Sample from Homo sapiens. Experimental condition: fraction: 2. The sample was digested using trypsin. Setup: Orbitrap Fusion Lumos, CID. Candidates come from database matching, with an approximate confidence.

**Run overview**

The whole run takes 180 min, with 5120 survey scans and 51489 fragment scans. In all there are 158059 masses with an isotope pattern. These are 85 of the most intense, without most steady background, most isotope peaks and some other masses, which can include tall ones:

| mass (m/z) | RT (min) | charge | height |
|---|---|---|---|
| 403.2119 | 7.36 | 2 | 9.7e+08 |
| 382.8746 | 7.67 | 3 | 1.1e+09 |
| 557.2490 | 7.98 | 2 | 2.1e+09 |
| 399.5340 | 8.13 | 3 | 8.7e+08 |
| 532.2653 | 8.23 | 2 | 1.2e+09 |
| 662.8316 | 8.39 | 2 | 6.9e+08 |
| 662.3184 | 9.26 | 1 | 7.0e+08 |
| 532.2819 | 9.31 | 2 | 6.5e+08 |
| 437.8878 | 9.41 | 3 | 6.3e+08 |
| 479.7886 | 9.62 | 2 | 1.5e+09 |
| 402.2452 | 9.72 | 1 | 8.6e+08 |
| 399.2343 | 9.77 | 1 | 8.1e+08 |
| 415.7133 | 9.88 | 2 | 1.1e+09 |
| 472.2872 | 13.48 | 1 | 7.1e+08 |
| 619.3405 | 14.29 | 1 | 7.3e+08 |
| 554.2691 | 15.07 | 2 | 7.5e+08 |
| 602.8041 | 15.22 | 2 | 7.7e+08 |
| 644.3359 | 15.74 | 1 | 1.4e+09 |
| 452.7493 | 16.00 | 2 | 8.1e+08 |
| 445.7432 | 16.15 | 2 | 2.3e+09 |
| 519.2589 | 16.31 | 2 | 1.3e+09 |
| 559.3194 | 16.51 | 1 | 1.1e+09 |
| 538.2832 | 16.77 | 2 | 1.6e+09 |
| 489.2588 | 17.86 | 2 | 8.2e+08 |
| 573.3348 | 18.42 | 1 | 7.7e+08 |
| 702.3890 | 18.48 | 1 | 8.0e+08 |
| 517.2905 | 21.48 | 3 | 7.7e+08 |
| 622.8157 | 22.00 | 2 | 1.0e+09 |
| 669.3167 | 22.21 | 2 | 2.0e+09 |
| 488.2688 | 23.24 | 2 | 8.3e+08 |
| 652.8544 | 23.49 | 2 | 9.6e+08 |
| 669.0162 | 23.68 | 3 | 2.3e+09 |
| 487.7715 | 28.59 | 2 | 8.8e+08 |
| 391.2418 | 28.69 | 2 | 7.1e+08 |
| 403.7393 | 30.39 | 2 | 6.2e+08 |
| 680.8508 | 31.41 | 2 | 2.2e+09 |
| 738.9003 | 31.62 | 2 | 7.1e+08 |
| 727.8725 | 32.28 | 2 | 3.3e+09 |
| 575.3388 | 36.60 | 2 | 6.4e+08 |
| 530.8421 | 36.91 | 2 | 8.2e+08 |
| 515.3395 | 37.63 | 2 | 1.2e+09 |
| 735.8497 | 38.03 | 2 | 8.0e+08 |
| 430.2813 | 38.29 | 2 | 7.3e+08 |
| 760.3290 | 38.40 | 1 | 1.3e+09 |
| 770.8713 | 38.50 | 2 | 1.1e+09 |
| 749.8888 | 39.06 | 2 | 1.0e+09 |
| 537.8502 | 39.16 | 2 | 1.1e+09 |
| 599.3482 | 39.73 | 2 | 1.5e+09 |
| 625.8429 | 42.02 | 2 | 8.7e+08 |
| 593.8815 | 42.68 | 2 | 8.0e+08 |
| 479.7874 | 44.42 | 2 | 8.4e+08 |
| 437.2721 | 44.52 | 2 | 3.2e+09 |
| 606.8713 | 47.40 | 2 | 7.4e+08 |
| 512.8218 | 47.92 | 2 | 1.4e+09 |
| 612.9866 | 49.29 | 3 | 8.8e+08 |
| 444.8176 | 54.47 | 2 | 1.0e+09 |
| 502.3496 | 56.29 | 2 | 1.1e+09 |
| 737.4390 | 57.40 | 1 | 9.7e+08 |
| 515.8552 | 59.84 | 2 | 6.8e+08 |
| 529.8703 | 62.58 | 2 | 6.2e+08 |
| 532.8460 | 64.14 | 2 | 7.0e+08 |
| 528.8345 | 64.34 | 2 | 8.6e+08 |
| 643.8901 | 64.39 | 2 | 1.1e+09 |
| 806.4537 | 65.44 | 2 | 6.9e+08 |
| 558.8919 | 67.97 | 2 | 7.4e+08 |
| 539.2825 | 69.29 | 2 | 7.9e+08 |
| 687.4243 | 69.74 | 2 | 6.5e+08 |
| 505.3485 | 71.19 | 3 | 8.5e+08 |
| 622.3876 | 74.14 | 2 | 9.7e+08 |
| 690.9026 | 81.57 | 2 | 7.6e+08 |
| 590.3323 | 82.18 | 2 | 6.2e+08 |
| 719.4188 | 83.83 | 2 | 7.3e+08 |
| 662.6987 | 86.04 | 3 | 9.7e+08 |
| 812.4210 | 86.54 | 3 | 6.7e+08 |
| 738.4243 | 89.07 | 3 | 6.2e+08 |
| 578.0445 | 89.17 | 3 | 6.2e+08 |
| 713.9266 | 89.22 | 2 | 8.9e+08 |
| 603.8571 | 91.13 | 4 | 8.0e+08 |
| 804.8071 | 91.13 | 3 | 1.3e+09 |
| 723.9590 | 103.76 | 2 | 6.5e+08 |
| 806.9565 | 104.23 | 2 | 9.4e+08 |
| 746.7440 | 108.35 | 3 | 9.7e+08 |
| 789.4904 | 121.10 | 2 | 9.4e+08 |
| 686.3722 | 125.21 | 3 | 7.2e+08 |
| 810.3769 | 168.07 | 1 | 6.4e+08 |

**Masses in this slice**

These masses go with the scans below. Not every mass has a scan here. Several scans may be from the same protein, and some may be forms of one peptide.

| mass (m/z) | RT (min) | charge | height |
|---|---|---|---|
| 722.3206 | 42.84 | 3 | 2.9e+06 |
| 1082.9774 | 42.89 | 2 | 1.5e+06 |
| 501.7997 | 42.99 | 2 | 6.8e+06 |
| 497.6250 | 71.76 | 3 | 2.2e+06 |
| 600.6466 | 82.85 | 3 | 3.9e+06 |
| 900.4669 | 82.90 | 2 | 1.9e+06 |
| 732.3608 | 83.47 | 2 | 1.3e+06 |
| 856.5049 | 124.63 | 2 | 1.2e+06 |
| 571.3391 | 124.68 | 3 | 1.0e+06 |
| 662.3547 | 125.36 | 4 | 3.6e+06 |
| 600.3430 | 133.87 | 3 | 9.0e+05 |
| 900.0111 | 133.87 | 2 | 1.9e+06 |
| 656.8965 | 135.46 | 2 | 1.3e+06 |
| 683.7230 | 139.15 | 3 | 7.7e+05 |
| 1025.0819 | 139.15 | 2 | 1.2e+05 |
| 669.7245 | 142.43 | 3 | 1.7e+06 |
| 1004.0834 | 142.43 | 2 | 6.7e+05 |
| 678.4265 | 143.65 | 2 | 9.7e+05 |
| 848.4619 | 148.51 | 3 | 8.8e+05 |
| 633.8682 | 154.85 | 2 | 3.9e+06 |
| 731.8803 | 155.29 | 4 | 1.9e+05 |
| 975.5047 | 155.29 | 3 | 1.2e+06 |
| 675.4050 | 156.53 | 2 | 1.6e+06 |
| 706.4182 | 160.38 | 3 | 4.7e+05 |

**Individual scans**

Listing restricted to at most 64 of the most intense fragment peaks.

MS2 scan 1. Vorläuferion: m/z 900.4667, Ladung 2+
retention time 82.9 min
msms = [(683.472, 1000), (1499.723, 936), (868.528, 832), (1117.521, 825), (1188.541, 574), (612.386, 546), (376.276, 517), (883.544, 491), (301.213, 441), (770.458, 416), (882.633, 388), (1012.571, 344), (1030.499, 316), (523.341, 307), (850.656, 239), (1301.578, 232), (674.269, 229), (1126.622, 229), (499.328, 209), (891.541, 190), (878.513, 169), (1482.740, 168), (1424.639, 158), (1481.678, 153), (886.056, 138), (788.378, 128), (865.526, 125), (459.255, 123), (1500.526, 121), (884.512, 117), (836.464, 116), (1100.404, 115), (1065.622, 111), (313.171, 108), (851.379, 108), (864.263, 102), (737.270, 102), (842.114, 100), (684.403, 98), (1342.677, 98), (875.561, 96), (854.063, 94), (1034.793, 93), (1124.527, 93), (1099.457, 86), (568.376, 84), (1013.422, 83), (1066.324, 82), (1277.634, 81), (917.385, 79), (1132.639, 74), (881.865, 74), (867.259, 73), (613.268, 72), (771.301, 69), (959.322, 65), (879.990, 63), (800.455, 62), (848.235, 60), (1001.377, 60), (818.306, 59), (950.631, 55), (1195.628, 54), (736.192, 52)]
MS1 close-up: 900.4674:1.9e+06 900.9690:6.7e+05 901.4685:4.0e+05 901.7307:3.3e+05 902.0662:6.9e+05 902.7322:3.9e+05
Top hit: [TMT6plex]-APTLASLENC[Trioxidation]M[Oxidation]K[TMT6plex]
Confidence: fairly high
From: Translocation protein SEC63 homolog (SEC63, Q9UGP8)
Fragment ions: y11+ = 1499.723; y7+ = 1117.521; y8+ = 1188.541; b4+ = 612.386; y1+ = 376.276; b7+ = 883.544; b1+ = 301.213; b6+ = 770.458; b8+ = 1012.571; y6+ = 1030.499; y9+ = 1301.578; b9+ = 1126.622; y11-NH3+ = 1482.740; b11+ = 1424.639; y11-H2O+ = 1481.678; y4+ = 788.378; b7-H2O+ = 865.526; y8-CH4SO+ = 1124.527; y7-H2O+ = 1099.457; y6-NH3+ = 1013.422; b10+ = 1277.634; y5+ = 917.385; y4-NH3+ = 771.301

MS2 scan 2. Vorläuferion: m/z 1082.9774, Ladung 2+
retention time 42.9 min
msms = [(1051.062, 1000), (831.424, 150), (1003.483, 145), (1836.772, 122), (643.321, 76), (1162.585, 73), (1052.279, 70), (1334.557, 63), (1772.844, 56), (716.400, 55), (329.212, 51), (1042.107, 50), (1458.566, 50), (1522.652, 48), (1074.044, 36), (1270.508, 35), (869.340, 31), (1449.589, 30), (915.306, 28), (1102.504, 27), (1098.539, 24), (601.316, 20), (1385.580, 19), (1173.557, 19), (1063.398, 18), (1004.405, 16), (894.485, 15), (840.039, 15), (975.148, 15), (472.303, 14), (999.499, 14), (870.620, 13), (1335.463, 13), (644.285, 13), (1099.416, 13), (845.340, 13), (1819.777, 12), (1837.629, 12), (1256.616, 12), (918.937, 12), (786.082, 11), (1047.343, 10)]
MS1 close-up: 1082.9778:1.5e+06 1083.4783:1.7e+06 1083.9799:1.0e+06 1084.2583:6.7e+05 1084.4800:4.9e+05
Top hit: [TMT6plex]-LEEDDGDVAM[Oxidation]SDAQDGPR
Confidence: fairly high
From: Nuclear RNA export factor 1 (NXF1, Q9UBU9)
Fragment ions: b5+ = 831.424; b7+ = 1003.483; b15+ = 1836.772; y6+ = 643.321; y13+ = 1334.557; b12+ = 1522.652; y14+ = 1449.589; b8+ = 1102.504; b3+ = 601.316; b9+ = 1173.557; b2+ = 472.303; b15-NH3+ = 1819.777

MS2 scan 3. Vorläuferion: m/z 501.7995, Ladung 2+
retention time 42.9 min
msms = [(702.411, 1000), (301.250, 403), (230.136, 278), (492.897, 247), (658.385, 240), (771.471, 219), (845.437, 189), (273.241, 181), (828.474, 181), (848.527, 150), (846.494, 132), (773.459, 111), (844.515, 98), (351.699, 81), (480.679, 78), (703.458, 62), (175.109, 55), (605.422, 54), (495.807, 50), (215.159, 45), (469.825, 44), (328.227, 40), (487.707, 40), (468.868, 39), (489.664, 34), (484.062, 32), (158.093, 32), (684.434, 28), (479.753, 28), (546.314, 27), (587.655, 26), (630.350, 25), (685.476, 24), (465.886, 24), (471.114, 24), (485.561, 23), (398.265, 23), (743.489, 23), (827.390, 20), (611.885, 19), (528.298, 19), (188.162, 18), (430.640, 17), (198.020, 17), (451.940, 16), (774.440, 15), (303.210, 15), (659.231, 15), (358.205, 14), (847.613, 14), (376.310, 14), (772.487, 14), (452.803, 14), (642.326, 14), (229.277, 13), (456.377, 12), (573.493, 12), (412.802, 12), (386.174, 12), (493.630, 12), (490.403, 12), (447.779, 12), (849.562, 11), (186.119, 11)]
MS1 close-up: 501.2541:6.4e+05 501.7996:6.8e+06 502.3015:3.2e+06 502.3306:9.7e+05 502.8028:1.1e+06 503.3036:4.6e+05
Top hit: [TMT6plex]-APPYLGR
Confidence: high
From: Alanine--tRNA ligase, mitochondrial (AARS2, Q5JTZ9)
Fragment ions: y6+ = 702.411; b4+ = 658.385; b5+ = 771.471; b6+ = 828.474; y6++ = 351.699; y1-NH3+ = 158.093; b2+ = 398.265; b5+ isotope = 772.487

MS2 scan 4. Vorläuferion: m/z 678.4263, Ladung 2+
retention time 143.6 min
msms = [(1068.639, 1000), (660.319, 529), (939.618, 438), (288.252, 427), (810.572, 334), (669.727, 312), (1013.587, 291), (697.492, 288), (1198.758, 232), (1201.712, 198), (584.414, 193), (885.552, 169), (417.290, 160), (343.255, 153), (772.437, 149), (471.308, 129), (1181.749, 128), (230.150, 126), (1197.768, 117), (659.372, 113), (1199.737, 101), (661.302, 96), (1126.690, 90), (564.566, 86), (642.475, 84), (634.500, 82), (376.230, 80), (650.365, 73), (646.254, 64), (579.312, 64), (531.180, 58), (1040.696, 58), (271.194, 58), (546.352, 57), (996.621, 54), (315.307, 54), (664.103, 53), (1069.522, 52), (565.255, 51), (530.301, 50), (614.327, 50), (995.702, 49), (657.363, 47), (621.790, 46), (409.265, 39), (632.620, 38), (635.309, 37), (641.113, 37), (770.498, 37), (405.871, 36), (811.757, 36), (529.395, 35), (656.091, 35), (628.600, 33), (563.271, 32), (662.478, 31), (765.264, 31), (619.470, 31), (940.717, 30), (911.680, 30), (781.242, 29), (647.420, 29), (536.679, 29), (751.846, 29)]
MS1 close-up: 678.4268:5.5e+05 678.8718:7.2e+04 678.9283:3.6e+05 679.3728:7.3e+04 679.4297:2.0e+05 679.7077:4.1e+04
Top hit: [TMT6plex]-LQLLLEELR
Confidence: high
From: Centrosomal protein of 83 kDa (CEP83, Q9Y592)
Fragment ions: b7+ = 1068.639; b6+ = 939.618; b5+ = 810.572; y8+ = 1013.587; b4+ = 697.492; b3+ = 584.414; y7+ = 885.552; b1+ = 343.255; y6+ = 772.437; b2+ = 471.308; b8+ = 1181.749; y5+ = 659.372

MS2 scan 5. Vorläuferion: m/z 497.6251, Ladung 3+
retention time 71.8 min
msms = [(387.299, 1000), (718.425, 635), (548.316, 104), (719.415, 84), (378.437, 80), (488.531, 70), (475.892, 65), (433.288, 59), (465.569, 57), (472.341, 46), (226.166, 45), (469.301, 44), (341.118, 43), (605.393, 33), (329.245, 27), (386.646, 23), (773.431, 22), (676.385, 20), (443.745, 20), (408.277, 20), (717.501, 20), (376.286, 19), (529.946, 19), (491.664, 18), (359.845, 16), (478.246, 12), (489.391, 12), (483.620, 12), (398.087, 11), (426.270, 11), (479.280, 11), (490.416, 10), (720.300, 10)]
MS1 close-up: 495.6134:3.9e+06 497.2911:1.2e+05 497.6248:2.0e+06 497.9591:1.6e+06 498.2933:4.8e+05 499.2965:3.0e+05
Top hit: [TMT6plex]-EVFIPQDGK[TMT6plex]
Confidence: high
From: Cysteine--tRNA ligase, cytoplasmic (CARS1, P49589)
Fragment ions: b4+ = 718.425; y3+ = 548.316; y2+ = 433.288; y5+ = 773.431; y4+ = 676.385; y6++ = 443.745; y1+ = 376.286

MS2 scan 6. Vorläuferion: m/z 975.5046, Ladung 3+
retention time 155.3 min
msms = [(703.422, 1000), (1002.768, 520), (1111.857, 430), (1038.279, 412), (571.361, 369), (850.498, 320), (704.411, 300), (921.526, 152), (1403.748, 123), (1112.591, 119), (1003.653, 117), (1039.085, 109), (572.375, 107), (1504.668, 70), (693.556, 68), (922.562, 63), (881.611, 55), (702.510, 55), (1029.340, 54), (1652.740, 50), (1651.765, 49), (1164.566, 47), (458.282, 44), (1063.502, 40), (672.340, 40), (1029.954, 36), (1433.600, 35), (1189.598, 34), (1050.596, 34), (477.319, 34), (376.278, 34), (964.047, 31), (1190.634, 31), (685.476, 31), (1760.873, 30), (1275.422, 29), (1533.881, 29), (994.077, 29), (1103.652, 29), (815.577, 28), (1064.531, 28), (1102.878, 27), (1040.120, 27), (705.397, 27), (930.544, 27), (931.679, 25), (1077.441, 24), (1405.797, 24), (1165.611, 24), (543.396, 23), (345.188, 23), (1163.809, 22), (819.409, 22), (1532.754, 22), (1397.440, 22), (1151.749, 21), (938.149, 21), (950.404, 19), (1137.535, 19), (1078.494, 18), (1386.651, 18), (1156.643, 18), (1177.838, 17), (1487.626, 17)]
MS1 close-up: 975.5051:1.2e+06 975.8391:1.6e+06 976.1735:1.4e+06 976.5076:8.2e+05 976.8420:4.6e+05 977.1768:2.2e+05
Top hit: [TMT6plex]-N[Deamidated]LIPFDQMTIEDLNEAFPETK[TMT6plex]
Confidence: high
From: ATP synthase peripheral stalk subunit d, mitochondrial (ATP5PD, O75947)
Fragment ions: y4+ = 703.422; b3+ = 571.361; y5+ = 850.498; y6+ = 921.526; b10+ = 1403.748; y8+ = 1164.566; b2+ = 458.282; b8+ = 1189.598; y7+ = 1050.596; y2+ = 477.319; y1+ = 376.278; b13+ = 1760.873; b6+ = 930.544; b1+ = 345.188; b11+ = 1532.754

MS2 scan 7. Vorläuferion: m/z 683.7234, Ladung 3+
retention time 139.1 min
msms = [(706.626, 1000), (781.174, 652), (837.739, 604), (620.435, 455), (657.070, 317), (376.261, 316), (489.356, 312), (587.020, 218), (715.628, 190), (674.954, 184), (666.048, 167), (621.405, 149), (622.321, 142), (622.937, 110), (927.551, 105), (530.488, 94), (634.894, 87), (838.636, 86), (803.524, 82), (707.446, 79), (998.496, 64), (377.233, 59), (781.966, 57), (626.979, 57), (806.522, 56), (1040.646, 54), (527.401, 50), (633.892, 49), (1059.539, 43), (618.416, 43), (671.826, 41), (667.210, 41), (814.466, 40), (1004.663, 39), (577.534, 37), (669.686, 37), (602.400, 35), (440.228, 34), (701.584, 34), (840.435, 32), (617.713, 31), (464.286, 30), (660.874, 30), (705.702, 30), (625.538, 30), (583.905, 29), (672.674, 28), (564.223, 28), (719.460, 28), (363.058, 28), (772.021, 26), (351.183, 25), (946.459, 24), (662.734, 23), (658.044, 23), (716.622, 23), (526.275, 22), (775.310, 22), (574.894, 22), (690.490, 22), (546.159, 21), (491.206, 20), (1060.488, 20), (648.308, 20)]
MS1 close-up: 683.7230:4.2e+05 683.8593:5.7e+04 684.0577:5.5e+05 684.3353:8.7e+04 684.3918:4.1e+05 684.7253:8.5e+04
Top hit: [TMT6plex]-ELTDEEILASVMIK[TMT6plex]
Confidence: fairly high
From: WD repeat-containing protein 44 (WDR44, Q5JSH3)
Fragment ions: y1+ = 376.261; y2+ = 489.356; y5+ = 806.522; b7+ = 1059.539; y4+ = 719.460; b6+ = 946.459

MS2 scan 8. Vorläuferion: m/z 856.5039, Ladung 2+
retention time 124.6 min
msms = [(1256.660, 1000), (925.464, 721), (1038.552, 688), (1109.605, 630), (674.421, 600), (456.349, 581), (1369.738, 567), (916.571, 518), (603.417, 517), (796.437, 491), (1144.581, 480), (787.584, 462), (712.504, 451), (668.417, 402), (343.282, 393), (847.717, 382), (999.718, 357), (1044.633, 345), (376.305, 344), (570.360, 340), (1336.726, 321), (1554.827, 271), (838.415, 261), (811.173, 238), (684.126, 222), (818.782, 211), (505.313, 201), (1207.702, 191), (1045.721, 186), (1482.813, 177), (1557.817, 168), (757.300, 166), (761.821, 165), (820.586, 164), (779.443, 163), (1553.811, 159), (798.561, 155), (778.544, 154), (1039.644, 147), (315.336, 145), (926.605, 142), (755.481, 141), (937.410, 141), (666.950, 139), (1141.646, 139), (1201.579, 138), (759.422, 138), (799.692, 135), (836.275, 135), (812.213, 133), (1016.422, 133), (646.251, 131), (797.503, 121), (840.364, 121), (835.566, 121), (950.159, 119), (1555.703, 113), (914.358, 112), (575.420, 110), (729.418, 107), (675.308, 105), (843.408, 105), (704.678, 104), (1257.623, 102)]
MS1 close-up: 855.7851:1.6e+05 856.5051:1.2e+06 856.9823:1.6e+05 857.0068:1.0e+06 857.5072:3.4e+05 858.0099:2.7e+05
Top hit: [TMT6plex]-LIFAIEQYEK[TMT6plex]
Confidence: high
From: Fanconi anemia group I protein (FANCI, Q9NVI1)
Fragment ions: y8+ = 1256.660; y5+ = 925.464; y6+ = 1038.552; y7+ = 1109.605; b4+ = 674.421; b2+ = 456.349; y9+ = 1369.738; b6+ = 916.571; b3+ = 603.417; y4+ = 796.437; b7+ = 1044.633; b9+ = 1336.726; y2+ = 505.313; b8+ = 1207.702; y4-NH3+ = 779.443; a3+ = 575.420

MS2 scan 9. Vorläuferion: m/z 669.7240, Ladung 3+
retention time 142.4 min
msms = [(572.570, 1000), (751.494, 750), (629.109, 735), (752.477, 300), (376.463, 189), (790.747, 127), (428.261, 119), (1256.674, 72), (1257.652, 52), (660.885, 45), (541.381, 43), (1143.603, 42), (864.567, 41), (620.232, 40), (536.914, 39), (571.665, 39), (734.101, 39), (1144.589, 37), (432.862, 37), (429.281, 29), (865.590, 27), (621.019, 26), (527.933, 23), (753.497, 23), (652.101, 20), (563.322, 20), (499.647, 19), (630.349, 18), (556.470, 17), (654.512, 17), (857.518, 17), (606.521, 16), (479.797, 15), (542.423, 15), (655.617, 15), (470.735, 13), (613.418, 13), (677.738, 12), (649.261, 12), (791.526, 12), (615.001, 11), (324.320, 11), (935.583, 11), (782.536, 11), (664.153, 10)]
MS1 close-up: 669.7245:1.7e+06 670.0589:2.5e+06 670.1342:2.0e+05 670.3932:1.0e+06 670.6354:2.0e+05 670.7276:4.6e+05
Top hit: [TMT6plex]-WVDGGLTNALPILPVGR
Confidence: fairly high
From: Patatin-like phospholipase domain-containing protein 4 (PNPLA4, P41247)
Fragment ions: y7+ = 751.494; y4+ = 428.261; b10+ = 1256.674; y13++ = 660.885; b9+ = 1143.603; y8+ = 864.567; b9+ isotope = 1144.589; b3+ = 630.349; y9+ = 935.583

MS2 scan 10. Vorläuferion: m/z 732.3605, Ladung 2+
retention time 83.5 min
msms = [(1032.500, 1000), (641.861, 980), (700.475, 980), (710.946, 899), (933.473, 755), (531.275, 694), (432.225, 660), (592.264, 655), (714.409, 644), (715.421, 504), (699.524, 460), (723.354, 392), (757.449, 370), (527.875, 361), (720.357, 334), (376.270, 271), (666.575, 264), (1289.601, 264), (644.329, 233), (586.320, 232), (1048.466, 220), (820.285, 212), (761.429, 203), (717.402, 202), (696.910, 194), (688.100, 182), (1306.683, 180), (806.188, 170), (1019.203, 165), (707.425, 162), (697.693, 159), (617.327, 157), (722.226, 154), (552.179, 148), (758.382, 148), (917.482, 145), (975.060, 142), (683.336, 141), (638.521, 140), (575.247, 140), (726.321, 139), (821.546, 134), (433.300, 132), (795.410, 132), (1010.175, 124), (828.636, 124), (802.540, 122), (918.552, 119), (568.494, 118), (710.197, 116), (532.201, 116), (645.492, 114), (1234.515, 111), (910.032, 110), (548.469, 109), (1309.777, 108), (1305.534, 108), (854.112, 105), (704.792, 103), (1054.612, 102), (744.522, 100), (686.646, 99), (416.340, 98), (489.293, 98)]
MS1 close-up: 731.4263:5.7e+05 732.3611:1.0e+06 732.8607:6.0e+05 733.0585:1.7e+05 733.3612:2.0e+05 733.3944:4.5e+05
Top hit: [TMT6plex]-WDLIC[Carbamidomethyl]DQER
Confidence: high
From: Formin-like protein 3 (FMNL3, Q8IVF7)
Fragment ions: b6+ = 1032.500; y7+ = 933.473; b2+ = 531.275; y3+ = 432.225; parent-H2O++ = 723.354; b4+ = 757.449; b8+ = 1289.601; y8+ = 1048.466; b5+ = 917.482

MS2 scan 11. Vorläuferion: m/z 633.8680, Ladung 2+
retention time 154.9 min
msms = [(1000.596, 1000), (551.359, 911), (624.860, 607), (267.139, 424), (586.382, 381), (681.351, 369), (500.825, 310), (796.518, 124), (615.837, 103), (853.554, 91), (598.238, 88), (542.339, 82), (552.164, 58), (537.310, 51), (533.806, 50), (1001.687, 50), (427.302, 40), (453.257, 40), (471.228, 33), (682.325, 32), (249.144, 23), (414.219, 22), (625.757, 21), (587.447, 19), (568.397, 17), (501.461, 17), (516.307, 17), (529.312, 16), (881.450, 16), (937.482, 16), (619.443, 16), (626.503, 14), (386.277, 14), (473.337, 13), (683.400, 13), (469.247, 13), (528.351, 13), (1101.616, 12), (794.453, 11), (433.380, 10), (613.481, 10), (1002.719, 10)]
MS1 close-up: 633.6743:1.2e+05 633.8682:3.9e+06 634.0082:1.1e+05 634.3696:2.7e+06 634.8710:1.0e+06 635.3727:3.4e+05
Top hit: [TMT6plex]-GVSLPLGFTF
Confidence: high
From: Hexokinase-2 (HK2, P52789)
Fragment ions: b8+ = 1000.596; parent-H2O++ = 624.860; y2+ = 267.139; b4+ = 586.382; y6+ = 681.351; b6+ = 796.518; b7+ = 853.554; y4+ = 471.228; y3+ = 414.219; y8+ = 881.450; b2+ = 386.277; b9+ = 1101.616; y7+ = 794.453

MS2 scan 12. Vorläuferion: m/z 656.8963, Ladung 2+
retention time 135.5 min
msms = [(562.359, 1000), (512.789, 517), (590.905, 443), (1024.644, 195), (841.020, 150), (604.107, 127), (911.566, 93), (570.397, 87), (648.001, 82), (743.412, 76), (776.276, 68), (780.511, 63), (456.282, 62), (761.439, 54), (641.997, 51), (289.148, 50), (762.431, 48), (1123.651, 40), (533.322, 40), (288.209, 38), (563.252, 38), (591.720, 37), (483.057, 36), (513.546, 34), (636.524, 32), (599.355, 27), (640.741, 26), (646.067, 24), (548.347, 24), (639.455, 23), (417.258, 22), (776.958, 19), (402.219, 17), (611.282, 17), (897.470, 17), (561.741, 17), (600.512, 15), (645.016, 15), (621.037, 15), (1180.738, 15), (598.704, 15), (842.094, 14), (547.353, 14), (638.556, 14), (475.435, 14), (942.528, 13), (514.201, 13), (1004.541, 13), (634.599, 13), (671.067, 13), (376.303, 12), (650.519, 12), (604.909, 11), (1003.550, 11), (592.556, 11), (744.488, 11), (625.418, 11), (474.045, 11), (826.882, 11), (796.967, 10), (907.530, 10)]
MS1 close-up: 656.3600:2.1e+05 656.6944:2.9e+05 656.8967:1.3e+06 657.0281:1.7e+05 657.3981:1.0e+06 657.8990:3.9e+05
Top hit: [TMT6plex]-VQIPIMLVGN
Confidence: fairly high
From: GTP-binding protein Rheb (RHEB, Q15382)
Fragment ions: b7+ = 1024.644; b6+ = 911.566; b3+ = 570.397; y7+ = 743.412; b5+ = 780.511; y3+ = 289.148; y4+ = 402.219; b9+ = 1180.738

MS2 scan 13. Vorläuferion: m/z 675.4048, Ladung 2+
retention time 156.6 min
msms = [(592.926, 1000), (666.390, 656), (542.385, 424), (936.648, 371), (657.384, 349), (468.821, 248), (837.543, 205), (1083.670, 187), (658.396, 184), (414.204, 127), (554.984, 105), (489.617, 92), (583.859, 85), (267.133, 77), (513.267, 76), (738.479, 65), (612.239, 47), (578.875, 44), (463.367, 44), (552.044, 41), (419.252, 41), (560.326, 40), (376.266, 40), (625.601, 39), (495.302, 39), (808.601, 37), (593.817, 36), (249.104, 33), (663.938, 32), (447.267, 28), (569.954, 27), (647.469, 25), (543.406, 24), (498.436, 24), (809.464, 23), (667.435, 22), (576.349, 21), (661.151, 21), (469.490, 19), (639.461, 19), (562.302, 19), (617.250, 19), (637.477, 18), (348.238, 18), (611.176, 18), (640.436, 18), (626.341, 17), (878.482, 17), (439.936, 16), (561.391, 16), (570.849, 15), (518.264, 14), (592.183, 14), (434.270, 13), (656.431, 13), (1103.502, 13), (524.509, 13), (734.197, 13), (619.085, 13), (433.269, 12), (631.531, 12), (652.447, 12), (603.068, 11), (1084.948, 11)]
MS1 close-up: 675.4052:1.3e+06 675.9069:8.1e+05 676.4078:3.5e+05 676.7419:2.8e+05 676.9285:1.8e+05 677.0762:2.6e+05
Top hit: [TMT6plex]-AQLPVVVFTF
Confidence: medium
From: Superkiller complex protein 2 (SKIC2, Q15477), if the peptide is right
Fragment ions: parent-H2O++ = 666.390; b6+ = 837.543; b8+ = 1083.670; y3+ = 414.204; y2+ = 267.133; y4+ = 513.267; b5+ = 738.479; VVFT internal = 447.267

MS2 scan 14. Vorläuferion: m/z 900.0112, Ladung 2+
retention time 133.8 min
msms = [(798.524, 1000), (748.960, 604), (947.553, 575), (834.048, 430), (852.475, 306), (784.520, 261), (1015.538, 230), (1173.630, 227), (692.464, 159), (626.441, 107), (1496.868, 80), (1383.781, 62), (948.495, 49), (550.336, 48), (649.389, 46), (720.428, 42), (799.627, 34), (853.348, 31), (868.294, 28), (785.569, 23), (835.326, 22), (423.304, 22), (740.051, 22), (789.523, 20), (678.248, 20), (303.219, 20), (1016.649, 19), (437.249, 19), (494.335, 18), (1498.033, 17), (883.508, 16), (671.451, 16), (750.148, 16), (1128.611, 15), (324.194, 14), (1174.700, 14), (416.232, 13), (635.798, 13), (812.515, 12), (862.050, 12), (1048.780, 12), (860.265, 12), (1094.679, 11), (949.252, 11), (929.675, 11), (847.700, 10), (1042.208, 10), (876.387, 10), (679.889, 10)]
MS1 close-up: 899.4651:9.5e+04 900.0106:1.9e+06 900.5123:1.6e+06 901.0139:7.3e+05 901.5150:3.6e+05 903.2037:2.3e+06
Top hit: [TMT6plex]-AQLELYPEPLLVAN
Confidence: fairly high
From: Hyccin (HYCC1, Q9BYI3)
Fragment ions: b6+ = 947.553; y8+ = 852.475; y9+ = 1015.538; b8+ = 1173.630; b11+ = 1496.868; b10+ = 1383.781; PEPLLV internal = 649.389; PLLVA internal = 494.335; y10+ = 1128.611

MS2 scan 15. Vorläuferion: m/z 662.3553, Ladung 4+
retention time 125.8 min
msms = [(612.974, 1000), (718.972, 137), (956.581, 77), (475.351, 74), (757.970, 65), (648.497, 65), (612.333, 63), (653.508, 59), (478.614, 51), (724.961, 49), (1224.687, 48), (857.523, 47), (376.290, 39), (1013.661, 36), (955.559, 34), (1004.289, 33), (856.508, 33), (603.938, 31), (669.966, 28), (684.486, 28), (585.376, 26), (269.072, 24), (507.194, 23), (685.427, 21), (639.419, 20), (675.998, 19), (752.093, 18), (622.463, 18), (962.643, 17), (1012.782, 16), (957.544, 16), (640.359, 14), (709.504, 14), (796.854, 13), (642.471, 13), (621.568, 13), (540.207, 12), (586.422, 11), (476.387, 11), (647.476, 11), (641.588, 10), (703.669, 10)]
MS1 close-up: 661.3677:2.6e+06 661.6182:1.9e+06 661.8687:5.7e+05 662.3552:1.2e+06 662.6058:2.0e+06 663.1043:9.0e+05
Top hit: [TMT6plex]-EILVGDVGQTVDDPYATFVK[TMT6plex] with a sodium ion in place of a proton (+21.982 Da) (unlocalised)
Confidence: low
From: Cofilin-1 (CFL1, P23528), if the peptide is right
Fragment ions: y2+ = 475.351; b10-NH3+ = 1224.687; y1+ = 376.290; b7+ = 955.559; b6+ = 856.508; b3+ = 585.376; y6+ = 957.544

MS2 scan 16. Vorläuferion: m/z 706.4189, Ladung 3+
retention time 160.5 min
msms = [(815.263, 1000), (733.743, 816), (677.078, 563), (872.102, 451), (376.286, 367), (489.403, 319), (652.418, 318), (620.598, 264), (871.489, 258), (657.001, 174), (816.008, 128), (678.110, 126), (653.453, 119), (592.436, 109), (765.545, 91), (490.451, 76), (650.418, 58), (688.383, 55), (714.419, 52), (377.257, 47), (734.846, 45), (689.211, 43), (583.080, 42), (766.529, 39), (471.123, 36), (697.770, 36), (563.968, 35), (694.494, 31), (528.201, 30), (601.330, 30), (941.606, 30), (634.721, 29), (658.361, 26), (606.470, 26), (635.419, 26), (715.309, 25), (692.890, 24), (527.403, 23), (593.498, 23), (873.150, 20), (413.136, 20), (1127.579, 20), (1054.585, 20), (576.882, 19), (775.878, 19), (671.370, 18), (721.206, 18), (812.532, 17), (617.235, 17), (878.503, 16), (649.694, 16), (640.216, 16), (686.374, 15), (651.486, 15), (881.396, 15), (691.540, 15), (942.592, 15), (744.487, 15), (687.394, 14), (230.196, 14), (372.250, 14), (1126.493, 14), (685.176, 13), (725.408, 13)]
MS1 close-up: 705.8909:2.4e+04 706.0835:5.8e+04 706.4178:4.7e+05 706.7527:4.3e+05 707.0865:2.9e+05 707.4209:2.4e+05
Top hit: [TMT6plex]-GWGALPAEDLLLYLK[TMT6plex]
Confidence: medium
From: Centrobin (CNTROB, Q8N137), if the peptide is right
Fragment ions: y1+ = 376.286; y3+ = 652.418; b5+ = 714.419; b4+ = 601.330; y3-NH3+ = 635.419

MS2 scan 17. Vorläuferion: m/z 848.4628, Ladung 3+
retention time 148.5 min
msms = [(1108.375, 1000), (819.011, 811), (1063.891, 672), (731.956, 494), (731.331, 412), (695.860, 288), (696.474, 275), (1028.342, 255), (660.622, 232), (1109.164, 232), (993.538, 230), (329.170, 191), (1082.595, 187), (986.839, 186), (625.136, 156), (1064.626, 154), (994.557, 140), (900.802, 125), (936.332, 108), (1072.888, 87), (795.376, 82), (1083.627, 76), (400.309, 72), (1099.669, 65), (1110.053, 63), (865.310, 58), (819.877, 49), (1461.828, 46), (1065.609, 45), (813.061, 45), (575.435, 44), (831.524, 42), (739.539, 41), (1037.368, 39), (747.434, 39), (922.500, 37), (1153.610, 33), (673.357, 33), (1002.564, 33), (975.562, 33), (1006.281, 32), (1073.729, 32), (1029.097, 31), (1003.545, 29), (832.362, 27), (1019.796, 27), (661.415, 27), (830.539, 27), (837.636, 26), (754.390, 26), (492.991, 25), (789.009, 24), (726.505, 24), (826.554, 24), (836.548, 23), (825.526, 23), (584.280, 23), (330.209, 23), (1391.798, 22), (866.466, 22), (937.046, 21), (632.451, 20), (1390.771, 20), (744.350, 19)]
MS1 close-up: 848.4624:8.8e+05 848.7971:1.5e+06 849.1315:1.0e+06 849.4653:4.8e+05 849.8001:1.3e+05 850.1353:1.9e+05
Top hit: [TMT6plex]-AFLADPSAFVAAAPVAAATTAAPAAA
Confidence: low
From: Large ribosomal subunit protein uL10 (RPLP0, P05388), if the peptide is right
Fragment ions: y13+ = 1082.595; b13+ = 1461.828; b5+ = 747.434; y14+ = 1153.610; y8+ = 673.357; b8+ = 1002.564; b12+ = 1390.771

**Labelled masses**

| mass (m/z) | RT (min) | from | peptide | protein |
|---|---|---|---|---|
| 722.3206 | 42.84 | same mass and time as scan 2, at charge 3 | [TMT6plex]-LEEDDGDVAM[Oxidation]SDAQDGPR | NXF1 |
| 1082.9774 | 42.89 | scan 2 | [TMT6plex]-LEEDDGDVAM[Oxidation]SDAQDGPR | NXF1 |
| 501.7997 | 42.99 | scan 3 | [TMT6plex]-APPYLGR | AARS2 |
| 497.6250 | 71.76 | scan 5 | [TMT6plex]-EVFIPQDGK[TMT6plex] | CARS1 |
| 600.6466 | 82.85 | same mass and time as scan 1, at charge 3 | [TMT6plex]-APTLASLENC[Trioxidation]M[Oxidation]K[TMT6plex] | SEC63 |
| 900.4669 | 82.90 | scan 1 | [TMT6plex]-APTLASLENC[Trioxidation]M[Oxidation]K[TMT6plex] | SEC63 |
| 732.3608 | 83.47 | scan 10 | [TMT6plex]-WDLIC[Carbamidomethyl]DQER | FMNL3 |
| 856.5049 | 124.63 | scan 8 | [TMT6plex]-LIFAIEQYEK[TMT6plex] | FANCI |
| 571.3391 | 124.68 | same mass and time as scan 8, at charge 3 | [TMT6plex]-LIFAIEQYEK[TMT6plex] | FANCI |
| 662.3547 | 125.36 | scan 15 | [TMT6plex]-EILVGDVGQTVDDPYATFVK[TMT6plex] with a sodium ion in place of a proton (+21.982 Da); the site is not settled (only a guess) | CFL1, if the peptide is right |
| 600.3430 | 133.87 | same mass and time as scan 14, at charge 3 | [TMT6plex]-AQLELYPEPLLVAN | HYCC1 |
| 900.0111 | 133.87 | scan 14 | [TMT6plex]-AQLELYPEPLLVAN | HYCC1 |
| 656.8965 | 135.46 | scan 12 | [TMT6plex]-VQIPIMLVGN | RHEB |
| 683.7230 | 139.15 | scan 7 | [TMT6plex]-ELTDEEILASVMIK[TMT6plex] | WDR44 |
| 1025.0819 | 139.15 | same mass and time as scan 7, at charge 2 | [TMT6plex]-ELTDEEILASVMIK[TMT6plex] | WDR44 |
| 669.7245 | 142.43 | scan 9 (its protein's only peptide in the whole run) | [TMT6plex]-WVDGGLTNALPILPVGR | PNPLA4 (rests on one peptide) |
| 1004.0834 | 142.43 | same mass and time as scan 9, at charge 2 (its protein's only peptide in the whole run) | [TMT6plex]-WVDGGLTNALPILPVGR | PNPLA4 (rests on one peptide) |
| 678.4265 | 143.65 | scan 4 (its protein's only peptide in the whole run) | [TMT6plex]-LQLLLEELR | CEP83 (rests on one peptide) |
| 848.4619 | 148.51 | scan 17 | [TMT6plex]-AFLADPSAFVAAAPVAAATTAAPAAA (uncertain) | RPLP0, if the peptide is right |
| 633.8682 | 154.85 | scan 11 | [TMT6plex]-GVSLPLGFTF | HK2 |
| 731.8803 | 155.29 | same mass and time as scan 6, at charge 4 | [TMT6plex]-N[Deamidated]LIPFDQMTIEDLNEAFPETK[TMT6plex] | ATP5PD |
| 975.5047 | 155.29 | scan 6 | [TMT6plex]-N[Deamidated]LIPFDQMTIEDLNEAFPETK[TMT6plex] | ATP5PD |
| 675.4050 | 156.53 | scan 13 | [TMT6plex]-AQLPVVVFTF (uncertain) | SKIC2, if the peptide is right |
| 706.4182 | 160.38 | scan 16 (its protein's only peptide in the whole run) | [TMT6plex]-GWGALPAEDLLLYLK[TMT6plex] (uncertain) | CNTROB, if the peptide is right (rests on one peptide) |